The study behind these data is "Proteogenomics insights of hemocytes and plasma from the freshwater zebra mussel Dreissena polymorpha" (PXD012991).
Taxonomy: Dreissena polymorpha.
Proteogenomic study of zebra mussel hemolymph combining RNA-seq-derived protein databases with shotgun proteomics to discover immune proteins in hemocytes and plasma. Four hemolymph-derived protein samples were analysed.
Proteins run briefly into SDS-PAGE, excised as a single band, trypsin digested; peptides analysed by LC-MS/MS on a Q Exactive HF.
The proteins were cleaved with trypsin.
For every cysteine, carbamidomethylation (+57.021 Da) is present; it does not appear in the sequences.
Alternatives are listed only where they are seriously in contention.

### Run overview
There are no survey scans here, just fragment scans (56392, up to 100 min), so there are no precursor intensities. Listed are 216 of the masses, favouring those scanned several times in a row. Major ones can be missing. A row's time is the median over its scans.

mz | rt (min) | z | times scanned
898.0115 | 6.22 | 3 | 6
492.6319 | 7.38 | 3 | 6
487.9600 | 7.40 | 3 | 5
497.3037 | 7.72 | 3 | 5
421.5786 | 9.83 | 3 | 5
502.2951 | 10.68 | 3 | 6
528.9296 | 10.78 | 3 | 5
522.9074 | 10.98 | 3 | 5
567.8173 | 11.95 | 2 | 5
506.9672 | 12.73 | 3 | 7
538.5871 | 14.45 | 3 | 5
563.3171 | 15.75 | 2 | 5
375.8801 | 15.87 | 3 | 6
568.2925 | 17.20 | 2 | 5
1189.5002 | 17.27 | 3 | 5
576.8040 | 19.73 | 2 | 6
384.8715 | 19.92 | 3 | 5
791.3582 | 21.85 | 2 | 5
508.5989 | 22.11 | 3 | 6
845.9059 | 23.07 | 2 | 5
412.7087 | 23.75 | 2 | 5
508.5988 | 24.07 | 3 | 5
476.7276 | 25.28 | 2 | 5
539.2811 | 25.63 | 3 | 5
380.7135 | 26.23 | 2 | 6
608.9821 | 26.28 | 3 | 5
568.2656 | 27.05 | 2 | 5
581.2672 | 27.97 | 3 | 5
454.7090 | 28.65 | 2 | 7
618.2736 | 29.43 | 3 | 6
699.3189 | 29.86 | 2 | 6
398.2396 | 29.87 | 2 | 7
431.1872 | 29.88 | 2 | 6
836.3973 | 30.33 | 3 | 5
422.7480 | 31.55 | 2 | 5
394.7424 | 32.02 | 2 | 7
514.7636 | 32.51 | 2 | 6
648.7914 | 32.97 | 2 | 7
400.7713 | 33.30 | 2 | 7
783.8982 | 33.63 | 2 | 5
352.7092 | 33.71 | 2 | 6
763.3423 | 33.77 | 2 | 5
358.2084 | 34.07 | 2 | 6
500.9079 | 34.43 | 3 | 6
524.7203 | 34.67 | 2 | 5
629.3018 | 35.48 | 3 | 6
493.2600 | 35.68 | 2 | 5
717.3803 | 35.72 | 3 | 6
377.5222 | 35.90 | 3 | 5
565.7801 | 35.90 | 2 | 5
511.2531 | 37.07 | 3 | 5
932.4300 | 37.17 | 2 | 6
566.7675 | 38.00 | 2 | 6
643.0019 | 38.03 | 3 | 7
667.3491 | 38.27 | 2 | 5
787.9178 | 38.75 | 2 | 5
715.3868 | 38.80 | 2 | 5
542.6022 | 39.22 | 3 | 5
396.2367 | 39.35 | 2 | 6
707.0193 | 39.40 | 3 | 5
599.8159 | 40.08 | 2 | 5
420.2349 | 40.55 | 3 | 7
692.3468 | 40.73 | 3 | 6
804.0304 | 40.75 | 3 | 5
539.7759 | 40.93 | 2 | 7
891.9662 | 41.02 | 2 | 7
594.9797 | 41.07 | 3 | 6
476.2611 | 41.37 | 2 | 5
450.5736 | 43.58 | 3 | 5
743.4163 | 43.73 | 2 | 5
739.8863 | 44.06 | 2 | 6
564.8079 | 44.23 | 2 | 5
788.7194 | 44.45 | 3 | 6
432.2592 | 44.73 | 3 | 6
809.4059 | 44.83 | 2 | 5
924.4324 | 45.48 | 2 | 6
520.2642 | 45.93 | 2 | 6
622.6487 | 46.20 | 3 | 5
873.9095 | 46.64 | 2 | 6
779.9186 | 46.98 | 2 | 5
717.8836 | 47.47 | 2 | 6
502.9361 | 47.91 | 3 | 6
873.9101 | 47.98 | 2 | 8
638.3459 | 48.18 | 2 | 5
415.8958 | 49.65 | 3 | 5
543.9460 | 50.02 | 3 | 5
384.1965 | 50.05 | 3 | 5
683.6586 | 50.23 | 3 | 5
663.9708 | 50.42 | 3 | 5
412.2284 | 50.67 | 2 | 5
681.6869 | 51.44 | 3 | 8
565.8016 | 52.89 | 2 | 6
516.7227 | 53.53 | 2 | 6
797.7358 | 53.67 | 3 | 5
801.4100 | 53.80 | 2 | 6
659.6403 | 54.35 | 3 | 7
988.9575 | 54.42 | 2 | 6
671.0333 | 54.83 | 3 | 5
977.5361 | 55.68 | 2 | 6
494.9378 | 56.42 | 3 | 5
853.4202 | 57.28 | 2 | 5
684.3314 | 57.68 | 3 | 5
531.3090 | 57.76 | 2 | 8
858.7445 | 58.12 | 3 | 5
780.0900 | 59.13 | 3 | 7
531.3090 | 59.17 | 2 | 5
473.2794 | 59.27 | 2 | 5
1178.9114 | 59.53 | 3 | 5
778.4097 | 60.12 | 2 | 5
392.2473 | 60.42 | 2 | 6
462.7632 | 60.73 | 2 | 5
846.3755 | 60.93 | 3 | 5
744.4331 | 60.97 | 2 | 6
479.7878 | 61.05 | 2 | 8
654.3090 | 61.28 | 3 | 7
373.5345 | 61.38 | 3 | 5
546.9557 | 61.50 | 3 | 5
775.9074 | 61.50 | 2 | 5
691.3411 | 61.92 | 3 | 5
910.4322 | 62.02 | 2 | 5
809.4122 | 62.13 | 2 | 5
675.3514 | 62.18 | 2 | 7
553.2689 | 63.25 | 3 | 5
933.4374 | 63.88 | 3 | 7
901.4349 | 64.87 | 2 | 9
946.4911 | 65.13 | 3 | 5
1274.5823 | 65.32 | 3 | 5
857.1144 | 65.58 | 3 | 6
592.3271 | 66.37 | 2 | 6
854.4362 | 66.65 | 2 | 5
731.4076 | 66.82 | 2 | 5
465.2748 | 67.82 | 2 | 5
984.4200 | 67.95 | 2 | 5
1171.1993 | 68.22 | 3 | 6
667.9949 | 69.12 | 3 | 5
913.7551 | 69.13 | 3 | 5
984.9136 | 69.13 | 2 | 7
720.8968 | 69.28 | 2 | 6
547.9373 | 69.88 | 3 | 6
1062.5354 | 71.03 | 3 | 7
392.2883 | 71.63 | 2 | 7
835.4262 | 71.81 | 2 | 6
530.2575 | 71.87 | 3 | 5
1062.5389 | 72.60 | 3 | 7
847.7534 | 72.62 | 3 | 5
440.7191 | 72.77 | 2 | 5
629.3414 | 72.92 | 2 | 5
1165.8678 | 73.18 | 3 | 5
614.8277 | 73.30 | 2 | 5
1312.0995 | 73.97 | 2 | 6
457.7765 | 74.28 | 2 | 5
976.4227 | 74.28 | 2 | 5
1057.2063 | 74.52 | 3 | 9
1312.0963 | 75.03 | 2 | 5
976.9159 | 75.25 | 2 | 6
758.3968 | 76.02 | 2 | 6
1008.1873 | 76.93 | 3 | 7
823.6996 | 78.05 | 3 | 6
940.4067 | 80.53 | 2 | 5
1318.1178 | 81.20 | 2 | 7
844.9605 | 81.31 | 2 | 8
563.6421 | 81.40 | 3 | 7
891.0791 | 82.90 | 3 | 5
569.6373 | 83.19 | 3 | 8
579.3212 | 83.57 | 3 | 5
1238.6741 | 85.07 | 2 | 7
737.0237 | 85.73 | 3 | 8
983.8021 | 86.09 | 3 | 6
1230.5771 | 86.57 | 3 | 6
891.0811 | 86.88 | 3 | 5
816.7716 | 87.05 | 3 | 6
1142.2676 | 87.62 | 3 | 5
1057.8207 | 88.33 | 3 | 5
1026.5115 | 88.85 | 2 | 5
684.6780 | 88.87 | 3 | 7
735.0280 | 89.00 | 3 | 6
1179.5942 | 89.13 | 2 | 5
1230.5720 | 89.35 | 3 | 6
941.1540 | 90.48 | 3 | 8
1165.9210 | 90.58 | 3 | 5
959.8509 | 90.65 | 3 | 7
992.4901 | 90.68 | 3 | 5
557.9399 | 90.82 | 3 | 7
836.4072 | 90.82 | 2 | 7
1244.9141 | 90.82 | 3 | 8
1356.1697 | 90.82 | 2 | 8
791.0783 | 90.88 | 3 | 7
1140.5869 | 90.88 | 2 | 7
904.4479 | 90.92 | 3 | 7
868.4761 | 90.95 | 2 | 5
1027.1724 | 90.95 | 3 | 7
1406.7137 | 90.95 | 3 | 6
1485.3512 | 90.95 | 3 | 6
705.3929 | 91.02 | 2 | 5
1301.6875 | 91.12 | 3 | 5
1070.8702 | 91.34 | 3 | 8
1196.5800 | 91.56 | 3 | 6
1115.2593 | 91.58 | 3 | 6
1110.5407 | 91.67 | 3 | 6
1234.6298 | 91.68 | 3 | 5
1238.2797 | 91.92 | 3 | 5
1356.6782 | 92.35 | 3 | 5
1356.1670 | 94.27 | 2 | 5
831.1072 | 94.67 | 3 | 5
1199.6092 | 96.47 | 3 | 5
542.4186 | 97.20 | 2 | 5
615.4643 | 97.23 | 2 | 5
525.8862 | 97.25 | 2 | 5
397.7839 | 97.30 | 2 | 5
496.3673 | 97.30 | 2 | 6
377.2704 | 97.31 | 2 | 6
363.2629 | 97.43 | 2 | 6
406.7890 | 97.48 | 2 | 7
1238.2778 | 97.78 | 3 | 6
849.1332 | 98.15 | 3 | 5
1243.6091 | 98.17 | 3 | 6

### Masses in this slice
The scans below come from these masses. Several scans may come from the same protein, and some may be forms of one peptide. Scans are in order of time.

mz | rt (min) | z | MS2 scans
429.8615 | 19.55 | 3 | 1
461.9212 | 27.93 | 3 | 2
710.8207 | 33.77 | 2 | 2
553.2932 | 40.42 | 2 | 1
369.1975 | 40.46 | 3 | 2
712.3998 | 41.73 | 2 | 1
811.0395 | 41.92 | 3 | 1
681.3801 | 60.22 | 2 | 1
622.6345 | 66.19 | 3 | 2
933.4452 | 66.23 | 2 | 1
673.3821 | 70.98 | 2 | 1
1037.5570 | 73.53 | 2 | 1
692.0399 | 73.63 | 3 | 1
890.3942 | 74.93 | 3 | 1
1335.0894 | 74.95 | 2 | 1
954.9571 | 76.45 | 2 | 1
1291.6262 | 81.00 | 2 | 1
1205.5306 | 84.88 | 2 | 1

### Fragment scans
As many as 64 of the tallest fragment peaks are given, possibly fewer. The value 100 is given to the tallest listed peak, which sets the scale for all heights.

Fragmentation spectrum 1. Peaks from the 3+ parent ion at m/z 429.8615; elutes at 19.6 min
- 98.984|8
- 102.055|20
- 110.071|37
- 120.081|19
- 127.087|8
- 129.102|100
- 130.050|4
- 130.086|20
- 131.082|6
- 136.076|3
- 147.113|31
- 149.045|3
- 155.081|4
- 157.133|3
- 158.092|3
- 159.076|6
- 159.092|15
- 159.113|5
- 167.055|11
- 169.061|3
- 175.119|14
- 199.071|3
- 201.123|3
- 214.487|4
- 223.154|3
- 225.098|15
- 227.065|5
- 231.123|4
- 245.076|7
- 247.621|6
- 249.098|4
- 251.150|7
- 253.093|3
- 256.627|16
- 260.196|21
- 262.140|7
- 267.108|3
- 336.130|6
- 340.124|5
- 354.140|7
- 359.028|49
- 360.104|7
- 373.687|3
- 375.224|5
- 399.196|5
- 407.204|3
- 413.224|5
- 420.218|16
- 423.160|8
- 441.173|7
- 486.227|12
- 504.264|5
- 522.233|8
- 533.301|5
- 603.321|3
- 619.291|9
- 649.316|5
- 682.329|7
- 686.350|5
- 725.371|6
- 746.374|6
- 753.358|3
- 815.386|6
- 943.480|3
Peak annotations:
147.113: y1
260.196: y2
375.224: y3
504.264: y4
619.291: y5
354.140: b3
441.173: b4
129.102: y1-H2O
130.086: y1-NH3
199.071: b2-H2O
336.130: b3-H2O
423.160: b4-H2O
522.233: b5-H2O
360.104: int DED
102.055: Imm-E
110.071: Imm-H
Putative peptide: SEHSVEDEDLK [0.99]
From: Uncharacterized protein (DPMN_031732, A0A9D4M0H8)
Another precursor seems to contribute: TGWKESISHDK [z=3] - b2 159.076, y2 262.140, y3 399.196, y4 486.227, y6 686.350, y7 815.386, y8 943.480

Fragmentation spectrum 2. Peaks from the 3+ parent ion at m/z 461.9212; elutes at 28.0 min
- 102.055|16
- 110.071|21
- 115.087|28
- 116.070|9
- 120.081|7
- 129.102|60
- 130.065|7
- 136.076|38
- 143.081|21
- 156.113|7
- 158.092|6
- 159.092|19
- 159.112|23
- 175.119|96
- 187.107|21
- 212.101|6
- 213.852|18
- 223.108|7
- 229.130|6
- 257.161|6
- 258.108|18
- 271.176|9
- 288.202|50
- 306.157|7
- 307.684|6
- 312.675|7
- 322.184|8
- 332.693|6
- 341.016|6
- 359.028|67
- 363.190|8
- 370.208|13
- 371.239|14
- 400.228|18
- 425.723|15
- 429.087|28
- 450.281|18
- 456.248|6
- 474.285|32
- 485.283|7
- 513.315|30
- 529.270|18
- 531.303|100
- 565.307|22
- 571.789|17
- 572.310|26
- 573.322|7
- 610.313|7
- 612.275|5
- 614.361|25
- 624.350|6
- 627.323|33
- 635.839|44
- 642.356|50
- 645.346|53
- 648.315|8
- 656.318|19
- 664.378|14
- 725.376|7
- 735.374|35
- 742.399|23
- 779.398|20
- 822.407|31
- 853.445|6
Peak annotations:
175.119: y1
288.202: y2
474.285: y3
531.303: y4
645.346: y5
742.399: y6
571.789: y9^2
635.839: y10^2
513.315: b4
257.161: b4^2
642.356: b5
370.208: b6^2
853.445: b7
158.092: y1-NH3
271.176: y2-NH3
229.130: y3-NH3^2
725.376: y6-NH3
363.190: y6-NH3^2
627.323: y10-NH3^2
624.350: b5-H2O
312.675: b5-H2O^2
614.361: a5
456.248: precursor-NH3^3
212.101: int PN
400.228: int KRD
529.270: int KRDE
102.055: Imm-E
159.092: Imm-W
Putative peptide: LKRDEPNGWIR [0.99]
From: Asl1-like glycosyl hydrolase catalytic domain-containing protein (DPMN_048443, A0A9D4DA12)

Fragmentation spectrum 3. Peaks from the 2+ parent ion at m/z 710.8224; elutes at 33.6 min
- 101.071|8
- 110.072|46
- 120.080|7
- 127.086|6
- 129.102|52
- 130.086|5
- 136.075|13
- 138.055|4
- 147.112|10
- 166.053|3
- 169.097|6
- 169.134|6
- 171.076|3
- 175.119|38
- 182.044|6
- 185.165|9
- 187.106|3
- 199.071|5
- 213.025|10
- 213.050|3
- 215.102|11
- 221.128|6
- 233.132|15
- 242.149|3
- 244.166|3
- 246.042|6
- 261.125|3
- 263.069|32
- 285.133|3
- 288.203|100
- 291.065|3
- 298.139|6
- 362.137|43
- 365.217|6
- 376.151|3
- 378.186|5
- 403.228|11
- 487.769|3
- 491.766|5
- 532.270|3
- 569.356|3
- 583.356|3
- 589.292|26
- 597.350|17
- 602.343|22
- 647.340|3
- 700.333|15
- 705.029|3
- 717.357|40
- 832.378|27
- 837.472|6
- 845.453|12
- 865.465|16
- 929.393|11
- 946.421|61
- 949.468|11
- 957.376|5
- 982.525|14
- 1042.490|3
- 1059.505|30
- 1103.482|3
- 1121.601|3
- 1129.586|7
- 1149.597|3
Peak annotations:
175.119: y1
288.203: y2
403.228: y3
532.270: y4
589.292: y5
717.357: y6
832.378: y7
946.421: y8
1059.505: y9
215.102: b2
362.137: b3
929.393: y8-NH3
298.139: b3-CH4SO
187.106: a2
233.132: int M[Oxidation]I-CO
261.125: int M[Oxidation]I
263.069: int DM[Oxidation]
376.151: int DM[Oxidation]I
101.071: Imm-Q
Putative peptide: VDM[Oxidation]INDQGEDIR [0.99]
From: glutathione transferase (DPMN_049577, A0A9D4CEL0)

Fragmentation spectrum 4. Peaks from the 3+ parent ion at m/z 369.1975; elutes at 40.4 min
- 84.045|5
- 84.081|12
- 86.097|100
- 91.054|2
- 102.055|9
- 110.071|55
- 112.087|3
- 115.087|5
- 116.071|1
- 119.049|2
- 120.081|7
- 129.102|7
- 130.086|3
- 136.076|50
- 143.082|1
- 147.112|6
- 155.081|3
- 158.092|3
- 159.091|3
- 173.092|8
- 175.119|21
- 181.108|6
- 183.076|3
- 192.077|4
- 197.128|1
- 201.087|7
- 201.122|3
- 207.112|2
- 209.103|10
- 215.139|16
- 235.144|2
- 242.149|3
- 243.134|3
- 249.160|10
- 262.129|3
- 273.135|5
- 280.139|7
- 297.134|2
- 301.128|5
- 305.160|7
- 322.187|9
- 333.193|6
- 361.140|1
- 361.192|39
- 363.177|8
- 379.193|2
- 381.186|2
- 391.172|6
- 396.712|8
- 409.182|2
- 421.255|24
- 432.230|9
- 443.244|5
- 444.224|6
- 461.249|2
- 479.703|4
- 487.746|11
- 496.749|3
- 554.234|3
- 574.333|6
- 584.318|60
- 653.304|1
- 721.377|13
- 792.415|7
Peak annotations:
175.119: y1
322.187: y2
421.255: y3
584.318: y4
721.377: y5
361.192: y5^2
792.415: y6
396.712: y6^2
432.230: y7^2
496.749: y8^2
243.134: b2
158.092: y1-NH3
305.160: y2-NH3
487.746: y8-H2O^2
215.139: a2
115.087: int AA-CO
143.082: int AA
173.092: int EA-CO
181.108: int AH-CO
183.076: int EA-H2O
201.087: int EA
209.103: int AH
273.135: int HY-CO
280.139: int AAH
301.128: int HY
409.182: int EAAH
84.045: Imm-E-H2O
86.097: Imm-L/I
102.055: Imm-E
110.071: Imm-H
112.087: Imm-R-NH3
120.081: Imm-F
136.076: Imm-Y
Putative peptide: LEAAHYVFR [0.99]
From: Asl1-like glycosyl hydrolase catalytic domain-containing protein (DPMN_048443, A0A9D4DA12)

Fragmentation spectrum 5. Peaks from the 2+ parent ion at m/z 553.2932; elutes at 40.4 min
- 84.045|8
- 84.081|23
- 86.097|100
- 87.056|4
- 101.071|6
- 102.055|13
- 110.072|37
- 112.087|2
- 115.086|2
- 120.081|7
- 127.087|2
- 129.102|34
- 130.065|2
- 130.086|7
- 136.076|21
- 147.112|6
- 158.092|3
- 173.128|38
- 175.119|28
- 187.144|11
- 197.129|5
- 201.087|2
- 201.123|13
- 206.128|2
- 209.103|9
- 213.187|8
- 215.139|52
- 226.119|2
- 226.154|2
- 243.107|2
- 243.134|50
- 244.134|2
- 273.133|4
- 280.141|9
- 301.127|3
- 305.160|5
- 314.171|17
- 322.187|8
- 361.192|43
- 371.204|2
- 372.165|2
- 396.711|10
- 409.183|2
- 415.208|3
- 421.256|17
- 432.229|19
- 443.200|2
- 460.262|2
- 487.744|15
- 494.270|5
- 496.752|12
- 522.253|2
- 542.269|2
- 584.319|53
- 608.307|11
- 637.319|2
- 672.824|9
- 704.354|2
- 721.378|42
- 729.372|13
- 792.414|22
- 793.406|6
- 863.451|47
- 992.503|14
Same neutral mass as scan 4, in a different charge state and at about the same time. Shared peaks include that scan's y3, y4, y5, y5^2, y6, y6^2, y7^2 and y8^2.
Peak annotations:
175.119: y1
322.187: y2
421.256: y3
584.319: y4
721.378: y5
361.192: y5^2
792.414: y6
396.711: y6^2
863.451: y7
432.229: y7^2
992.503: y8
496.752: y8^2
243.134: b2
314.171: b3
158.092: y1-NH3
305.160: y2-NH3
704.354: y5-NH3
487.744: y8-H2O^2
215.139: a2
201.087: int EA
209.103: int AH
273.133: int HY-CO
280.141: int AAH
301.127: int HY
372.165: int AHY
409.183: int EAAH
443.200: int AAHY
84.045: Imm-E-H2O
86.097: Imm-L/I
102.055: Imm-E
110.072: Imm-H
112.087: Imm-R-NH3
120.081: Imm-F
136.076: Imm-Y
Putative peptide: LEAAHYVFR [0.99]
From: Asl1-like glycosyl hydrolase catalytic domain-containing protein (DPMN_048443, A0A9D4DA12)

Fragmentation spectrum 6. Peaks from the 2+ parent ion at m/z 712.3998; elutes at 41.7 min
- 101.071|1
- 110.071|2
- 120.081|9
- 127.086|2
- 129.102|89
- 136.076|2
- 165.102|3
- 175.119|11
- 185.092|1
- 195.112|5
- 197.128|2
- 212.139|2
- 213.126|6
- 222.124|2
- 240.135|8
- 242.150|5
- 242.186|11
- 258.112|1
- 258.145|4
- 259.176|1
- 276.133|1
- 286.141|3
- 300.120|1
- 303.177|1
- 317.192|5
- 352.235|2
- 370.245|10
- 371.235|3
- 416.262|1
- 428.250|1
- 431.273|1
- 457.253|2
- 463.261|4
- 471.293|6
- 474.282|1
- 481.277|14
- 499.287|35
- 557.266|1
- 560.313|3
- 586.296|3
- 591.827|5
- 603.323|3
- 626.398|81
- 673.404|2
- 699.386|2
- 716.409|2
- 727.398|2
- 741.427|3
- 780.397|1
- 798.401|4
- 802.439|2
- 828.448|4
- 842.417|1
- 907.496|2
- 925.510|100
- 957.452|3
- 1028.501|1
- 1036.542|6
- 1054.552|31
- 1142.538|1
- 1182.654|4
Peak annotations:
175.119: y1
317.192: y3
416.262: y4
626.398: y6
741.427: y7
925.510: y9
463.261: y9^2
1054.552: y10
1182.654: y11
591.827: y11^2
242.150: b3
370.245: b4
499.287: b5
798.401: b8
907.496: y9-H2O
1036.542: y10-H2O
352.235: b4-H2O
481.277: b5-H2O
101.071: a2
471.293: a5
185.092: int PS
240.135: int KE-H2O
242.186: int LK
258.145: int KE
300.120: int PSD
428.250: int GLKE
Putative peptide: AGLKEPSDPLVAAR [0.99]
From: glutathione transferase (DPMN_049577, A0A9D4CEL0)

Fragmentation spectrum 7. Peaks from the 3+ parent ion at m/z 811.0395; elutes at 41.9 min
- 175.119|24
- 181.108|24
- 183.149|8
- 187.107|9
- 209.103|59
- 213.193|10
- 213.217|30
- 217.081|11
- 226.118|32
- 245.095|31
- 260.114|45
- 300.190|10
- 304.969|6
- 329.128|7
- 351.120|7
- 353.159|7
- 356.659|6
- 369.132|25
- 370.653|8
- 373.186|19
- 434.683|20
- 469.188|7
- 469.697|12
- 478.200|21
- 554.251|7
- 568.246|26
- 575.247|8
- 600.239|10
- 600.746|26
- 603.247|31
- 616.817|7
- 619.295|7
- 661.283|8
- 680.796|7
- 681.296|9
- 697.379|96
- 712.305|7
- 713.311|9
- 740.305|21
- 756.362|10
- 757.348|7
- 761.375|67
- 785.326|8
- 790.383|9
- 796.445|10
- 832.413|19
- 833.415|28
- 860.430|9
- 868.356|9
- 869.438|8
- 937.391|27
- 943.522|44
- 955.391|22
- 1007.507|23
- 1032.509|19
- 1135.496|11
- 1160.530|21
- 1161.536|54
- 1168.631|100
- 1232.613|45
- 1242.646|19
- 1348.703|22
Peak annotations:
175.119: y1
761.375: y6
860.430: y7
1007.507: y8
1232.613: y10
616.817: y10^2
209.103: b2
369.132: b3
603.247: b5
740.305: b6
370.653: b6^2
868.356: b7
434.683: b7^2
955.391: b8
478.200: b8^2
600.239: b10^2
697.379: y6-CH4SO
796.445: y7-CH4SO
351.120: b3-H2O
937.391: b8-H2O
469.188: b8-H2O^2
181.108: a2
575.247: a5
712.305: a6
329.128: int ACP
373.186: int PQF
Putative peptide: HACPHHQSPM[Oxidation]PQFVPM[Oxidation]VWGR [0.99]
From: Asl1-like glycosyl hydrolase catalytic domain-containing protein (DPMN_048443, A0A9D4DA12)

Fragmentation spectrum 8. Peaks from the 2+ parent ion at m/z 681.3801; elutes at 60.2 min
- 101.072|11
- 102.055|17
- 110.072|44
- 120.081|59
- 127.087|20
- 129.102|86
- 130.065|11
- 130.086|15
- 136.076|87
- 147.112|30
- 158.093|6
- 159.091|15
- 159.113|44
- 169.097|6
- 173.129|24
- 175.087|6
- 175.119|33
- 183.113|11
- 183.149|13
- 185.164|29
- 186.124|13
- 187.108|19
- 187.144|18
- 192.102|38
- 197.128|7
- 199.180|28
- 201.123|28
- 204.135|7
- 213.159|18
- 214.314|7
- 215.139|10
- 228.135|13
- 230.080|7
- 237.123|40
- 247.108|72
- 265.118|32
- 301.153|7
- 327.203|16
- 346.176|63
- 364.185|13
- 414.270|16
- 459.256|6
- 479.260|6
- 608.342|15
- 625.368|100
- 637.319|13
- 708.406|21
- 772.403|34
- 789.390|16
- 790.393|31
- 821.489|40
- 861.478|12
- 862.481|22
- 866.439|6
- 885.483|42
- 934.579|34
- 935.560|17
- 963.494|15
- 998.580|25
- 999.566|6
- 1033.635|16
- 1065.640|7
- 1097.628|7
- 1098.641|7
Peak annotations:
147.112: y1
414.270: y4
625.368: y6
772.403: y7
885.483: y8
998.580: y9
1097.628: y10
265.118: b2
364.185: b3
129.102: y1-H2O
130.086: y1-NH3
608.342: y6-NH3
708.406: y7-CH4SO
821.489: y8-CH4SO
1033.635: y10-CH4SO
247.108: b2-H2O
346.176: b3-H2O
459.256: b4-H2O
237.123: a2
479.260: int PNGPL
136.076: Imm-Y
1098.641: y10+i
Putative peptide: YTVILM[Oxidation]PNGPLK [0.99]
From: Uncharacterized protein (DPMN_031732, A0A9D4M0H8)

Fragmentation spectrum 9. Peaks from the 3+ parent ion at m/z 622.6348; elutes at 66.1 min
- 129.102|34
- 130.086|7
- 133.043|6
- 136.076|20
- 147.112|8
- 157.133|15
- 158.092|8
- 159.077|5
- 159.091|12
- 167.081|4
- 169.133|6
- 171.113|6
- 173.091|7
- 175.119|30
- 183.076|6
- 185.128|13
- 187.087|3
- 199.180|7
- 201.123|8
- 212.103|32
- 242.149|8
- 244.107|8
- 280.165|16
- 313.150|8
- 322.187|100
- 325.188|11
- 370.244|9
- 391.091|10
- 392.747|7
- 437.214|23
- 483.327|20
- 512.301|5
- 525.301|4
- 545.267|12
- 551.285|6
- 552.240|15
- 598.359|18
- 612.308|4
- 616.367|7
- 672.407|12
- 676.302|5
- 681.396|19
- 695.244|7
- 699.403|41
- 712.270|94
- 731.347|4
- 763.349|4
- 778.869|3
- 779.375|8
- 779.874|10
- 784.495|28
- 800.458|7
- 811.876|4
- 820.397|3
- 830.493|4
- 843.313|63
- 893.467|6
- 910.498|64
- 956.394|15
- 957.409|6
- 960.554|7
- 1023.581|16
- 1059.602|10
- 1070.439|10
Peak annotations:
175.119: y1
322.187: y2
437.214: y3
552.240: y4
712.270: y5
843.313: y6
956.394: y7
1070.439: y8
370.244: b4
483.327: b5
598.359: b6
699.403: b7
910.498: b9
1023.581: b10
158.092: y1-NH3
695.244: y5-NH3
681.396: b7-H2O
893.467: b9-NH3
157.133: int LA-CO
171.113: int GL
185.128: int LA
212.103: int PN
242.149: int GLA
313.150: int TPN
325.188: int PNL
391.091: int CDD
133.043: Imm-C(cam)
Putative peptide: KGLAIDTPNLMCDDFR [0.99]
From: Asl1-like glycosyl hydrolase catalytic domain-containing protein (DPMN_048443, A0A9D4DA12)

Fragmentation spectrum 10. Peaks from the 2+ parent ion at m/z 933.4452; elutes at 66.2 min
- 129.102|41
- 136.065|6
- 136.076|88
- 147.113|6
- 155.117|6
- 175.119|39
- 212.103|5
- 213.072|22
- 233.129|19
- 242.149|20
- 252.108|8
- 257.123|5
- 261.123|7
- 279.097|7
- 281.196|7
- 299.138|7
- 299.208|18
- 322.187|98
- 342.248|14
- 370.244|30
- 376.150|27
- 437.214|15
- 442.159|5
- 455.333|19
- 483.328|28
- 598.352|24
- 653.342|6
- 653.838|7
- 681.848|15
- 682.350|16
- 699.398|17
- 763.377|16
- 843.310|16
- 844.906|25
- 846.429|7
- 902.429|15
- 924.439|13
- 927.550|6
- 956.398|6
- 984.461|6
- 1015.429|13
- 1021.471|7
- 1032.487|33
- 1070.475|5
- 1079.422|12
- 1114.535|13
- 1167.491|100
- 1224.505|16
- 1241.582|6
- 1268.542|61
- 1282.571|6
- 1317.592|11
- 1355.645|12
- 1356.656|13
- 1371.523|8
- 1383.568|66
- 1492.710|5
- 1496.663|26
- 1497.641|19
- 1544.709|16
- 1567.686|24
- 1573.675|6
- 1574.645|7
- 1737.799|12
Same neutral mass as scan 9, in a different charge state and at about the same time. The peaks in common include scan 9's b5, b6, b7, y1, y2, y3, y6 and y7.
Peak annotations:
175.119: y1
322.187: y2
437.214: y3
843.310: y6
956.398: y7
1167.491: y9
1268.542: y10
1383.568: y11
1496.663: y12
1567.686: y13
1737.799: y15
299.208: b3
370.244: b4
483.328: b5
598.352: b6
699.398: b7
1544.709: b14
281.196: b3-H2O
342.248: a4
455.333: a5
924.439: precursor-H2O^2
212.103: int PN
242.149: int GLA
Putative peptide: KGLAIDTPNLMCDDFR [0.99]
From: Asl1-like glycosyl hydrolase catalytic domain-containing protein (DPMN_048443, A0A9D4DA12)

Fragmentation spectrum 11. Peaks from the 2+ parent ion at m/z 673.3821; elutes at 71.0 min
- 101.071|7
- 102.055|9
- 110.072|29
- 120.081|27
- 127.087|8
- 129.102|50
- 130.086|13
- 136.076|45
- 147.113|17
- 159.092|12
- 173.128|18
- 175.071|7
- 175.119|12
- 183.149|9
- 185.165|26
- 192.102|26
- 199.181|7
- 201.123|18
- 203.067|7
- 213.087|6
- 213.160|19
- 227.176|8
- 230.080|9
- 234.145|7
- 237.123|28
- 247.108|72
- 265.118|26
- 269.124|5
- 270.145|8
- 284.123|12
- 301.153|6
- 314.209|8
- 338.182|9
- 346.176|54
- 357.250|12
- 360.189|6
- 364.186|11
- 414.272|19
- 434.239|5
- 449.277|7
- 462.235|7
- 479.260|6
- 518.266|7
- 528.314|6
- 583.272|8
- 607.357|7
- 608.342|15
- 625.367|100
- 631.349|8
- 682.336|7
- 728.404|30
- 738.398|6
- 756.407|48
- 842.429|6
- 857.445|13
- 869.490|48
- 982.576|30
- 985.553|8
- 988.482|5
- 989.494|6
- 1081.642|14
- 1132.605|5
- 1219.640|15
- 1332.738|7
Against scan 8, this peptide measures about 16.00 Da lighter. Recurring here: scan 8's b2, b3, y1, y4 and y6. Shifted by that mass: scan 8's y7 to 756.407, y8 to 869.490, y9 to 982.576, y10 to 1081.642.
Peak annotations:
147.113: y1
357.250: y3
414.272: y4
528.314: y5
625.367: y6
756.407: y7
869.490: y8
982.576: y9
1081.642: y10
265.118: b2
364.186: b3
129.102: y1-H2O
130.086: y1-NH3
608.342: y6-NH3
247.108: b2-H2O
346.176: b3-H2O
237.123: a2
173.128: int TV-CO
185.165: int VI-CO
199.181: int IL-CO
201.123: int TV
213.160: int VI
227.176: int IL
269.124: int PNG
314.209: int TVI
479.260: int PNGPL
136.076: Imm-Y
Putative peptide: YTVILMPNGPLK [0.99]
From: Uncharacterized protein (DPMN_031732, A0A9D4M0H8)
Another precursor seems to contribute: DSVSSIVISFKEPIGTQGR [z=3] - y1 175.119, b2 203.067, y5 518.266, y6 631.349, y7 728.404, y8 857.445, y10 1132.605, y11 1219.640

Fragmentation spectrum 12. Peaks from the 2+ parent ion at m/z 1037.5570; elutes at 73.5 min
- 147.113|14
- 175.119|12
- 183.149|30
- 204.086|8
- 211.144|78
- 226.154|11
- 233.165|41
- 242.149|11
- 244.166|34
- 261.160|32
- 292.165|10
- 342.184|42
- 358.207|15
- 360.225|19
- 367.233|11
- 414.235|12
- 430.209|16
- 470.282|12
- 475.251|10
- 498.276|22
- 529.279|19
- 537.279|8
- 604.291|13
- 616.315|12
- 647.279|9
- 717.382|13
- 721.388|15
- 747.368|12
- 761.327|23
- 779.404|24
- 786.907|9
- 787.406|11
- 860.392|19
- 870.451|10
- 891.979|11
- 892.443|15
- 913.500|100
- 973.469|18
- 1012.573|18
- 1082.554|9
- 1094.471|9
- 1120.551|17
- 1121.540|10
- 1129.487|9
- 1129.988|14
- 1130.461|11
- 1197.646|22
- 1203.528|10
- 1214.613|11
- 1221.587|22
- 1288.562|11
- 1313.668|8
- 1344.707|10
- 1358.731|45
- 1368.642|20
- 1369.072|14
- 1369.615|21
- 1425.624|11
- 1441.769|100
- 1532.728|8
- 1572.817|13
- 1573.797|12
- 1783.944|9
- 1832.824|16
Peak annotations:
147.113: y1
360.225: y4
475.251: y5
604.291: y6
717.382: y7
913.500: y9
1012.573: y10
1197.646: y12
1344.707: y13
1441.769: y14
721.388: y14^2
1572.817: y15
786.907: y15^2
891.979: y17^2
292.165: b2
498.276: y10-NH3^2
616.315: b5-NH3
342.184: int PLM
430.209: int PFGQ
470.282: int KPLM
529.279: int PFGQV
787.406: y15^2+i
Putative peptide: YKPLMPFGQVPVIEDGGVK [0.99]
From: glutathione transferase (DPMN_049577, A0A9D4CEL0)

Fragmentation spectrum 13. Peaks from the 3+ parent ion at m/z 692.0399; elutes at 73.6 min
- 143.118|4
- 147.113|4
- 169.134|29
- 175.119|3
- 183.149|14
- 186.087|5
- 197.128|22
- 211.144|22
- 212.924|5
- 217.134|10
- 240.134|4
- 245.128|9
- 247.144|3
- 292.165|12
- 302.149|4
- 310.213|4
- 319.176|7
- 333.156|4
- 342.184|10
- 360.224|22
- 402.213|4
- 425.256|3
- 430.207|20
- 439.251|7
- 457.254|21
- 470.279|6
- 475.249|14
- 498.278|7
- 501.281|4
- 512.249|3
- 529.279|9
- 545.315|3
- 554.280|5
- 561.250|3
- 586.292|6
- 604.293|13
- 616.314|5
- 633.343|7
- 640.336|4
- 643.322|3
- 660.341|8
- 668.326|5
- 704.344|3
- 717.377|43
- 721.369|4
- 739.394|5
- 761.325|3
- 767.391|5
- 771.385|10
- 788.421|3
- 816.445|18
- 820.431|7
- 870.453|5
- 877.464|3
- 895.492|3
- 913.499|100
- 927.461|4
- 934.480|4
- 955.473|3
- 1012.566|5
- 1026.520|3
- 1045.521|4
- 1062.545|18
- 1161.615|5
The same neutral mass as scan 12, in a different charge state and at about the same time. Shared peaks include scan 12's b2, y1, y4, y5, y6, y7, y9 and y10.
Peak annotations:
147.113: y1
360.224: y4
475.249: y5
604.293: y6
717.377: y7
816.445: y8
913.499: y9
457.254: y9^2
1012.566: y10
292.165: b2
633.343: b5
877.464: b7
934.480: b8
1062.545: b9
1161.615: b10
895.492: y9-H2O
498.278: y10-NH3^2
616.314: b5-NH3
1045.521: b9-NH3
169.134: int VP-CO
183.149: int PL-CO
186.087: int GQ
197.128: int VP
211.144: int PL
217.134: int PF-CO
245.128: int PF
302.149: int PFG
310.213: int PVI
333.156: int FGQ
342.184: int PLM
430.207: int PFGQ
439.251: int PVIE
470.279: int KPLM
529.279: int PFGQV
554.280: int PVIED
643.322: int PLMPFG
Putative peptide: YKPLMPFGQVPVIEDGGVK [0.99]
From: glutathione transferase (DPMN_049577, A0A9D4CEL0)

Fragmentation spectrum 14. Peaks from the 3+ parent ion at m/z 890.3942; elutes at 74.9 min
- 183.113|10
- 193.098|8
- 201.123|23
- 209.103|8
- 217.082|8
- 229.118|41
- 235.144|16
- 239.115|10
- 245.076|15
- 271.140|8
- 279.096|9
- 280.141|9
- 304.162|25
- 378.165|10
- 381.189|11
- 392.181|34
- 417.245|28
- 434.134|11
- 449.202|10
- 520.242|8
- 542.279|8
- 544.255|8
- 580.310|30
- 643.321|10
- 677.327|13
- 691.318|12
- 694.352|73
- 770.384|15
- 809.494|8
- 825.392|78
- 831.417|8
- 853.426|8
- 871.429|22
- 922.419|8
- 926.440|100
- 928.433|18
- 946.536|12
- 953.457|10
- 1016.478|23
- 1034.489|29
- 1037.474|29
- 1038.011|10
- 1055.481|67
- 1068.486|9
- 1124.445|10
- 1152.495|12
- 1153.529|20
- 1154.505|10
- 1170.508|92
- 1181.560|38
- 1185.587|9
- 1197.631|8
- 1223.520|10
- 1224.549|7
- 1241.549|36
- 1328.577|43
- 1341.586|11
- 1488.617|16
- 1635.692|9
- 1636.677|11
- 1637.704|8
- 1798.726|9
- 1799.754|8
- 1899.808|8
Peak annotations:
304.162: y2
417.245: y3
580.310: y4
694.352: y5
825.392: y6
926.440: y7
1055.481: y8
1170.508: y9
1241.549: y10
1328.577: y11
1488.617: y12
1635.692: y13
1798.726: y14
229.118: b2
392.181: b3
770.384: b7
871.429: b8
1034.489: b9
1181.560: b10
1341.586: b11
677.327: y5-NH3
1037.474: y8-H2O
1152.495: y9-H2O
853.426: b8-H2O
1016.478: b9-H2O
201.123: a2
209.103: int AH
217.082: int DE-CO
239.115: int HT
245.076: int DE
279.096: int DY
280.141: int AAH
378.165: int DYV
381.189: int AAHT
434.134: int CSAD
449.202: int DYVA
520.242: int NYLE
Putative peptide: IDYVAAHTYFCSADETMNYLER [0.99]
From: Asl1-like glycosyl hydrolase catalytic domain-containing protein (DPMN_048443, A0A9D4DA12)

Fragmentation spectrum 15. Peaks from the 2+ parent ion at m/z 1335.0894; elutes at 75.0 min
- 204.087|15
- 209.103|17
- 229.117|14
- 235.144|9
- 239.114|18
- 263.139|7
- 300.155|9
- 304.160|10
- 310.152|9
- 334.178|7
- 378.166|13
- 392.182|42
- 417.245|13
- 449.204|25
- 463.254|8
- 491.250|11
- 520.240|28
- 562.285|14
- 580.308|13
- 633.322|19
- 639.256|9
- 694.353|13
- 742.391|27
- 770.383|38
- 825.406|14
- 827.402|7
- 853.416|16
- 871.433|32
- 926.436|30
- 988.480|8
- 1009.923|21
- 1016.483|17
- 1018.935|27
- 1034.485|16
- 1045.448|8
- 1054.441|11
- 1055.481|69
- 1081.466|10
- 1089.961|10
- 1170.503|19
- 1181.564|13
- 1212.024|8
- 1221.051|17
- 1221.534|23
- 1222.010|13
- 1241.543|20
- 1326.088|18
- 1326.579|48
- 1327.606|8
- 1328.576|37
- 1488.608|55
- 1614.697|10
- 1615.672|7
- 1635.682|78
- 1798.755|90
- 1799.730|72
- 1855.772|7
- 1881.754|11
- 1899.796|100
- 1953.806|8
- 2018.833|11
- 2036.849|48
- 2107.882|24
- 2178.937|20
Same neutral mass as scan 14, at another charge and at about the same time. Shared peaks include that scan's y7, y8, y9, y10, y11, y12, y13 and y14.
Peak annotations:
304.160: y2
417.245: y3
580.308: y4
694.353: y5
825.406: y6
926.436: y7
1055.481: y8
1170.503: y9
1241.543: y10
1328.576: y11
1488.608: y12
1635.682: y13
1798.755: y14
1899.796: y15
2036.849: y16
1018.935: y16^2
2107.882: y17
1054.441: y17^2
2178.937: y18
1089.961: y18^2
1221.051: y20^2
229.117: b2
392.182: b3
491.250: b4
562.285: b5
633.322: b6
770.383: b7
871.433: b8
1034.485: b9
1181.564: b10
1614.697: b14
1045.448: b18^2
1881.754: y15-H2O
2018.833: y16-H2O
1009.923: y16-H2O^2
1081.466: y18-NH3^2
1212.024: y20-H2O^2
853.416: b8-H2O
1016.483: b9-H2O
463.254: a4
742.391: a7
1326.088: precursor-H2O^2
1326.579: precursor-NH3^2
209.103: int AH
235.144: int YV-CO
239.114: int HT
263.139: int YV
310.152: int AHT
334.178: int YVA
378.166: int DYV
449.204: int DYVA
520.240: int NYLE
Putative peptide: IDYVAAHTYFCSADETMNYLER [0.99]
From: Asl1-like glycosyl hydrolase catalytic domain-containing protein (DPMN_048443, A0A9D4DA12)

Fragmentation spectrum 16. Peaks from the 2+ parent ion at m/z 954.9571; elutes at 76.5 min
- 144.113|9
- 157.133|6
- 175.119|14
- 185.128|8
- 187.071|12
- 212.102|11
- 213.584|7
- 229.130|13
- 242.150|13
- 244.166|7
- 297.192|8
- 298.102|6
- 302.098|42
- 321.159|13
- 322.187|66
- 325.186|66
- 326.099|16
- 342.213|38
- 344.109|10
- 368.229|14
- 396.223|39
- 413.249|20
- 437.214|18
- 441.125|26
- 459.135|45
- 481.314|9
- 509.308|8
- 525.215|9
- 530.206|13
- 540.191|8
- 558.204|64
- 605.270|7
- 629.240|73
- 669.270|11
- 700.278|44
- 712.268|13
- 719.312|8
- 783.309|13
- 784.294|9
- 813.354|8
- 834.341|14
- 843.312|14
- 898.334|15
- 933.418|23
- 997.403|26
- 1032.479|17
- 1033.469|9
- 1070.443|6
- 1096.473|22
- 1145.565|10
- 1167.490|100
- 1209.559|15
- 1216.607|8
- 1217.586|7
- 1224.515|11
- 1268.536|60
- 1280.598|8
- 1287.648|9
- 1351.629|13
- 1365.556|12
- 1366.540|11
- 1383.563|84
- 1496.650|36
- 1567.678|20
Relative to scan 9, the neutral mass is about 43.02 Da heavier. Shared peaks include that scan's y1, y2, y3, y5, y6 and y8.
Peak annotations:
175.119: y1
322.187: y2
437.214: y3
712.268: y5
843.312: y6
1070.443: y8
1167.490: y9
1268.536: y10
1383.563: y11
1496.650: y12
1567.678: y13
229.130: b2
342.213: b3
413.249: b4
1365.556: y11-H2O
1366.540: y11-NH3
212.102: b2-NH3
325.186: b3-NH3
396.223: b4-NH3
509.308: b5-NH3
144.113: a1
157.133: int LA-CO
185.128: int LA
242.150: int GLA
Putative peptide: K[Carbamyl]GLAIDTPNLMCDDFR [0.90]
From: Asl1-like glycosyl hydrolase catalytic domain-containing protein (DPMN_048443, A0A9D4DA12)

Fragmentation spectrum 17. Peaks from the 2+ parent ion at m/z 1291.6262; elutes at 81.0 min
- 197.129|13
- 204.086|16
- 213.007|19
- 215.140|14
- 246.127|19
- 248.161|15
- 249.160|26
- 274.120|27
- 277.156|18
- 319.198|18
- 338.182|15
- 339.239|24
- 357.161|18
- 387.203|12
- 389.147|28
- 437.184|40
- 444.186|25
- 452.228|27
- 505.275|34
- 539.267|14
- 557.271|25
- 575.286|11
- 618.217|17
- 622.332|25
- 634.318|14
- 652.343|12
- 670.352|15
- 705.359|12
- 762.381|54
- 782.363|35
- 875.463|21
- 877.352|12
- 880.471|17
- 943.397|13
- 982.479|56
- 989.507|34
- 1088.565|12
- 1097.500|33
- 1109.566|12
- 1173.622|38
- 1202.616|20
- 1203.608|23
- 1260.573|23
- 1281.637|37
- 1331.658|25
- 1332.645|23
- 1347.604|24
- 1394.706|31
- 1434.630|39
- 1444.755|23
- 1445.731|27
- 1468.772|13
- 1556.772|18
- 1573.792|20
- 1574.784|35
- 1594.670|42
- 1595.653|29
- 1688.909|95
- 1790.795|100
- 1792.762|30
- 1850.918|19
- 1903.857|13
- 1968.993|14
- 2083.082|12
Peak annotations:
248.161: y2
319.198: y3
505.275: y4
634.318: y5
705.359: y6
762.381: y7
875.463: y8
989.507: y9
1088.565: y10
1202.616: y11
1331.658: y12
1444.755: y13
1573.792: y14
277.156: b2
437.184: b3
1556.772: y14-NH3
877.352: b7-NH3
249.160: a2
389.147: int CLD
444.186: int GAEW
1574.784: y14+i
Putative peptide: YICLDNDIELENVNIGAEWATK via the M+2 peak [0.95]
From: glutathione transferase (DPMN_049577, A0A9D4CEL0)

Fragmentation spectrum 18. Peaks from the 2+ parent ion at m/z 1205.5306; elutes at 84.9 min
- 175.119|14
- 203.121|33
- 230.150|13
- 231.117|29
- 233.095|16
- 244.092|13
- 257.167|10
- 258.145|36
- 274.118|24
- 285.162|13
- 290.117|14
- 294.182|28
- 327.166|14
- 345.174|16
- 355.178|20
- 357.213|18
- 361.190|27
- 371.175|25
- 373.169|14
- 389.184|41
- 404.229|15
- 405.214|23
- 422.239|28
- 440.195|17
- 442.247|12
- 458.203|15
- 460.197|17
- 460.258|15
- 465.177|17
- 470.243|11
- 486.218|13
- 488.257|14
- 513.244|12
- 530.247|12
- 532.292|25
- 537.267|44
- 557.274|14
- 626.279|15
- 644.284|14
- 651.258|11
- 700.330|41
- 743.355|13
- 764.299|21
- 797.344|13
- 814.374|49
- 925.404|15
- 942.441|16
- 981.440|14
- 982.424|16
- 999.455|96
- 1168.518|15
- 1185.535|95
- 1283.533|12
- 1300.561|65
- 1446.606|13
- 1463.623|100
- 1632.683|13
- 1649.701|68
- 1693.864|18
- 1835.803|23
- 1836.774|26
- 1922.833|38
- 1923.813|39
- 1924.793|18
Peak annotations:
294.182: y2
422.239: y3
537.267: y4
700.330: y5
814.374: y6
942.441: y7
999.455: y8
1185.535: y9
1300.561: y10
1463.623: y11
1649.701: y12
231.117: b2
389.184: b4
488.257: b5
404.229: y3-H2O
405.214: y3-NH3
797.344: y6-NH3
925.404: y7-NH3
981.440: y8-H2O
982.424: y8-NH3
1283.533: y10-NH3
1446.606: y11-NH3
1632.683: y12-NH3
371.175: b4-H2O
470.243: b5-H2O
557.274: b6-H2O
743.355: b7-H2O
203.121: a2
361.190: a4
460.258: a5
233.095: int MT
244.092: int DQ
258.145: int TGV
274.118: int SW
290.117: int MTG
345.174: int WW-CO
373.169: int WW
460.197: int SWW
465.177: int WYD
651.258: int WWYD
Putative peptide: VMTGVSWWYDWGQNYDQFK [0.99]
From: Asl1-like glycosyl hydrolase catalytic domain-containing protein (DPMN_048443, A0A9D4DA12)

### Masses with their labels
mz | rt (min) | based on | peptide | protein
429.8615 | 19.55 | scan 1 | SEHSVEDEDLK | Uncharacterized protein (A0A9D4M0H8)
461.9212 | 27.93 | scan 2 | LKRDEPNGWIR | Asl1-like glycosyl hydrolase catalytic domain-containing protein (A0A9D4DA12)
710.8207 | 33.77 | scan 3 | VDM[Oxidation]INDQGEDIR | glutathione transferase (A0A9D4CEL0)
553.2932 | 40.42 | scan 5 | LEAAHYVFR | Asl1-like glycosyl hydrolase catalytic domain-containing protein (A0A9D4DA12)
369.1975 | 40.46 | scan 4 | LEAAHYVFR | Asl1-like glycosyl hydrolase catalytic domain-containing protein (A0A9D4DA12)
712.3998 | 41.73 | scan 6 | AGLKEPSDPLVAAR | glutathione transferase (A0A9D4CEL0)
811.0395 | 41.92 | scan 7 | HACPHHQSPM[Oxidation]PQFVPM[Oxidation]VWGR | Asl1-like glycosyl hydrolase catalytic domain-containing protein (A0A9D4DA12)
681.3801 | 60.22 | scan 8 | YTVILM[Oxidation]PNGPLK | Uncharacterized protein (A0A9D4M0H8)
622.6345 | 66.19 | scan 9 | KGLAIDTPNLMCDDFR | Asl1-like glycosyl hydrolase catalytic domain-containing protein (A0A9D4DA12)
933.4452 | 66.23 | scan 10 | KGLAIDTPNLMCDDFR | Asl1-like glycosyl hydrolase catalytic domain-containing protein (A0A9D4DA12)
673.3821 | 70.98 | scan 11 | YTVILMPNGPLK | Uncharacterized protein (A0A9D4M0H8)
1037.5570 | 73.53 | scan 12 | YKPLMPFGQVPVIEDGGVK | glutathione transferase (A0A9D4CEL0)
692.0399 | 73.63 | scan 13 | YKPLMPFGQVPVIEDGGVK | glutathione transferase (A0A9D4CEL0)
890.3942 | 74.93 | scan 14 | IDYVAAHTYFCSADETMNYLER | Asl1-like glycosyl hydrolase catalytic domain-containing protein (A0A9D4DA12)
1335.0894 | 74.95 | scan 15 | IDYVAAHTYFCSADETMNYLER | Asl1-like glycosyl hydrolase catalytic domain-containing protein (A0A9D4DA12)
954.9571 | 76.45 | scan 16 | K[Carbamyl]GLAIDTPNLMCDDFR | Asl1-like glycosyl hydrolase catalytic domain-containing protein (A0A9D4DA12)
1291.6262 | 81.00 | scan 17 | YICLDNDIELENVNIGAEWATK via the M+2 peak | glutathione transferase (A0A9D4CEL0)
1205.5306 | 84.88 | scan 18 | VMTGVSWWYDWGQNYDQFK | Asl1-like glycosyl hydrolase catalytic domain-containing protein (A0A9D4DA12)

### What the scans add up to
- Scans 1, 8 and 11: 2 peptides of Uncharacterized protein (DPMN_031732, A0A9D4M0H8). These scans cover residues 18-29 and 42-52 of its 66 residues.
- Scans 2, 4, 5, 7, 9, 10, 14, 15, 16 and 18: 6 peptides of Asl1-like glycosyl hydrolase catalytic domain-containing protein (DPMN_048443, A0A9D4DA12). These scans cover residues 22-76, 151-172, 208-216 and 224-234 of its 257 residues.
- Scans 3, 6, 12, 13 and 17: 4 peptides of glutathione transferase (DPMN_049577, A0A9D4CEL0). These scans cover residues 187-227 and 242-267 of its 373 residues.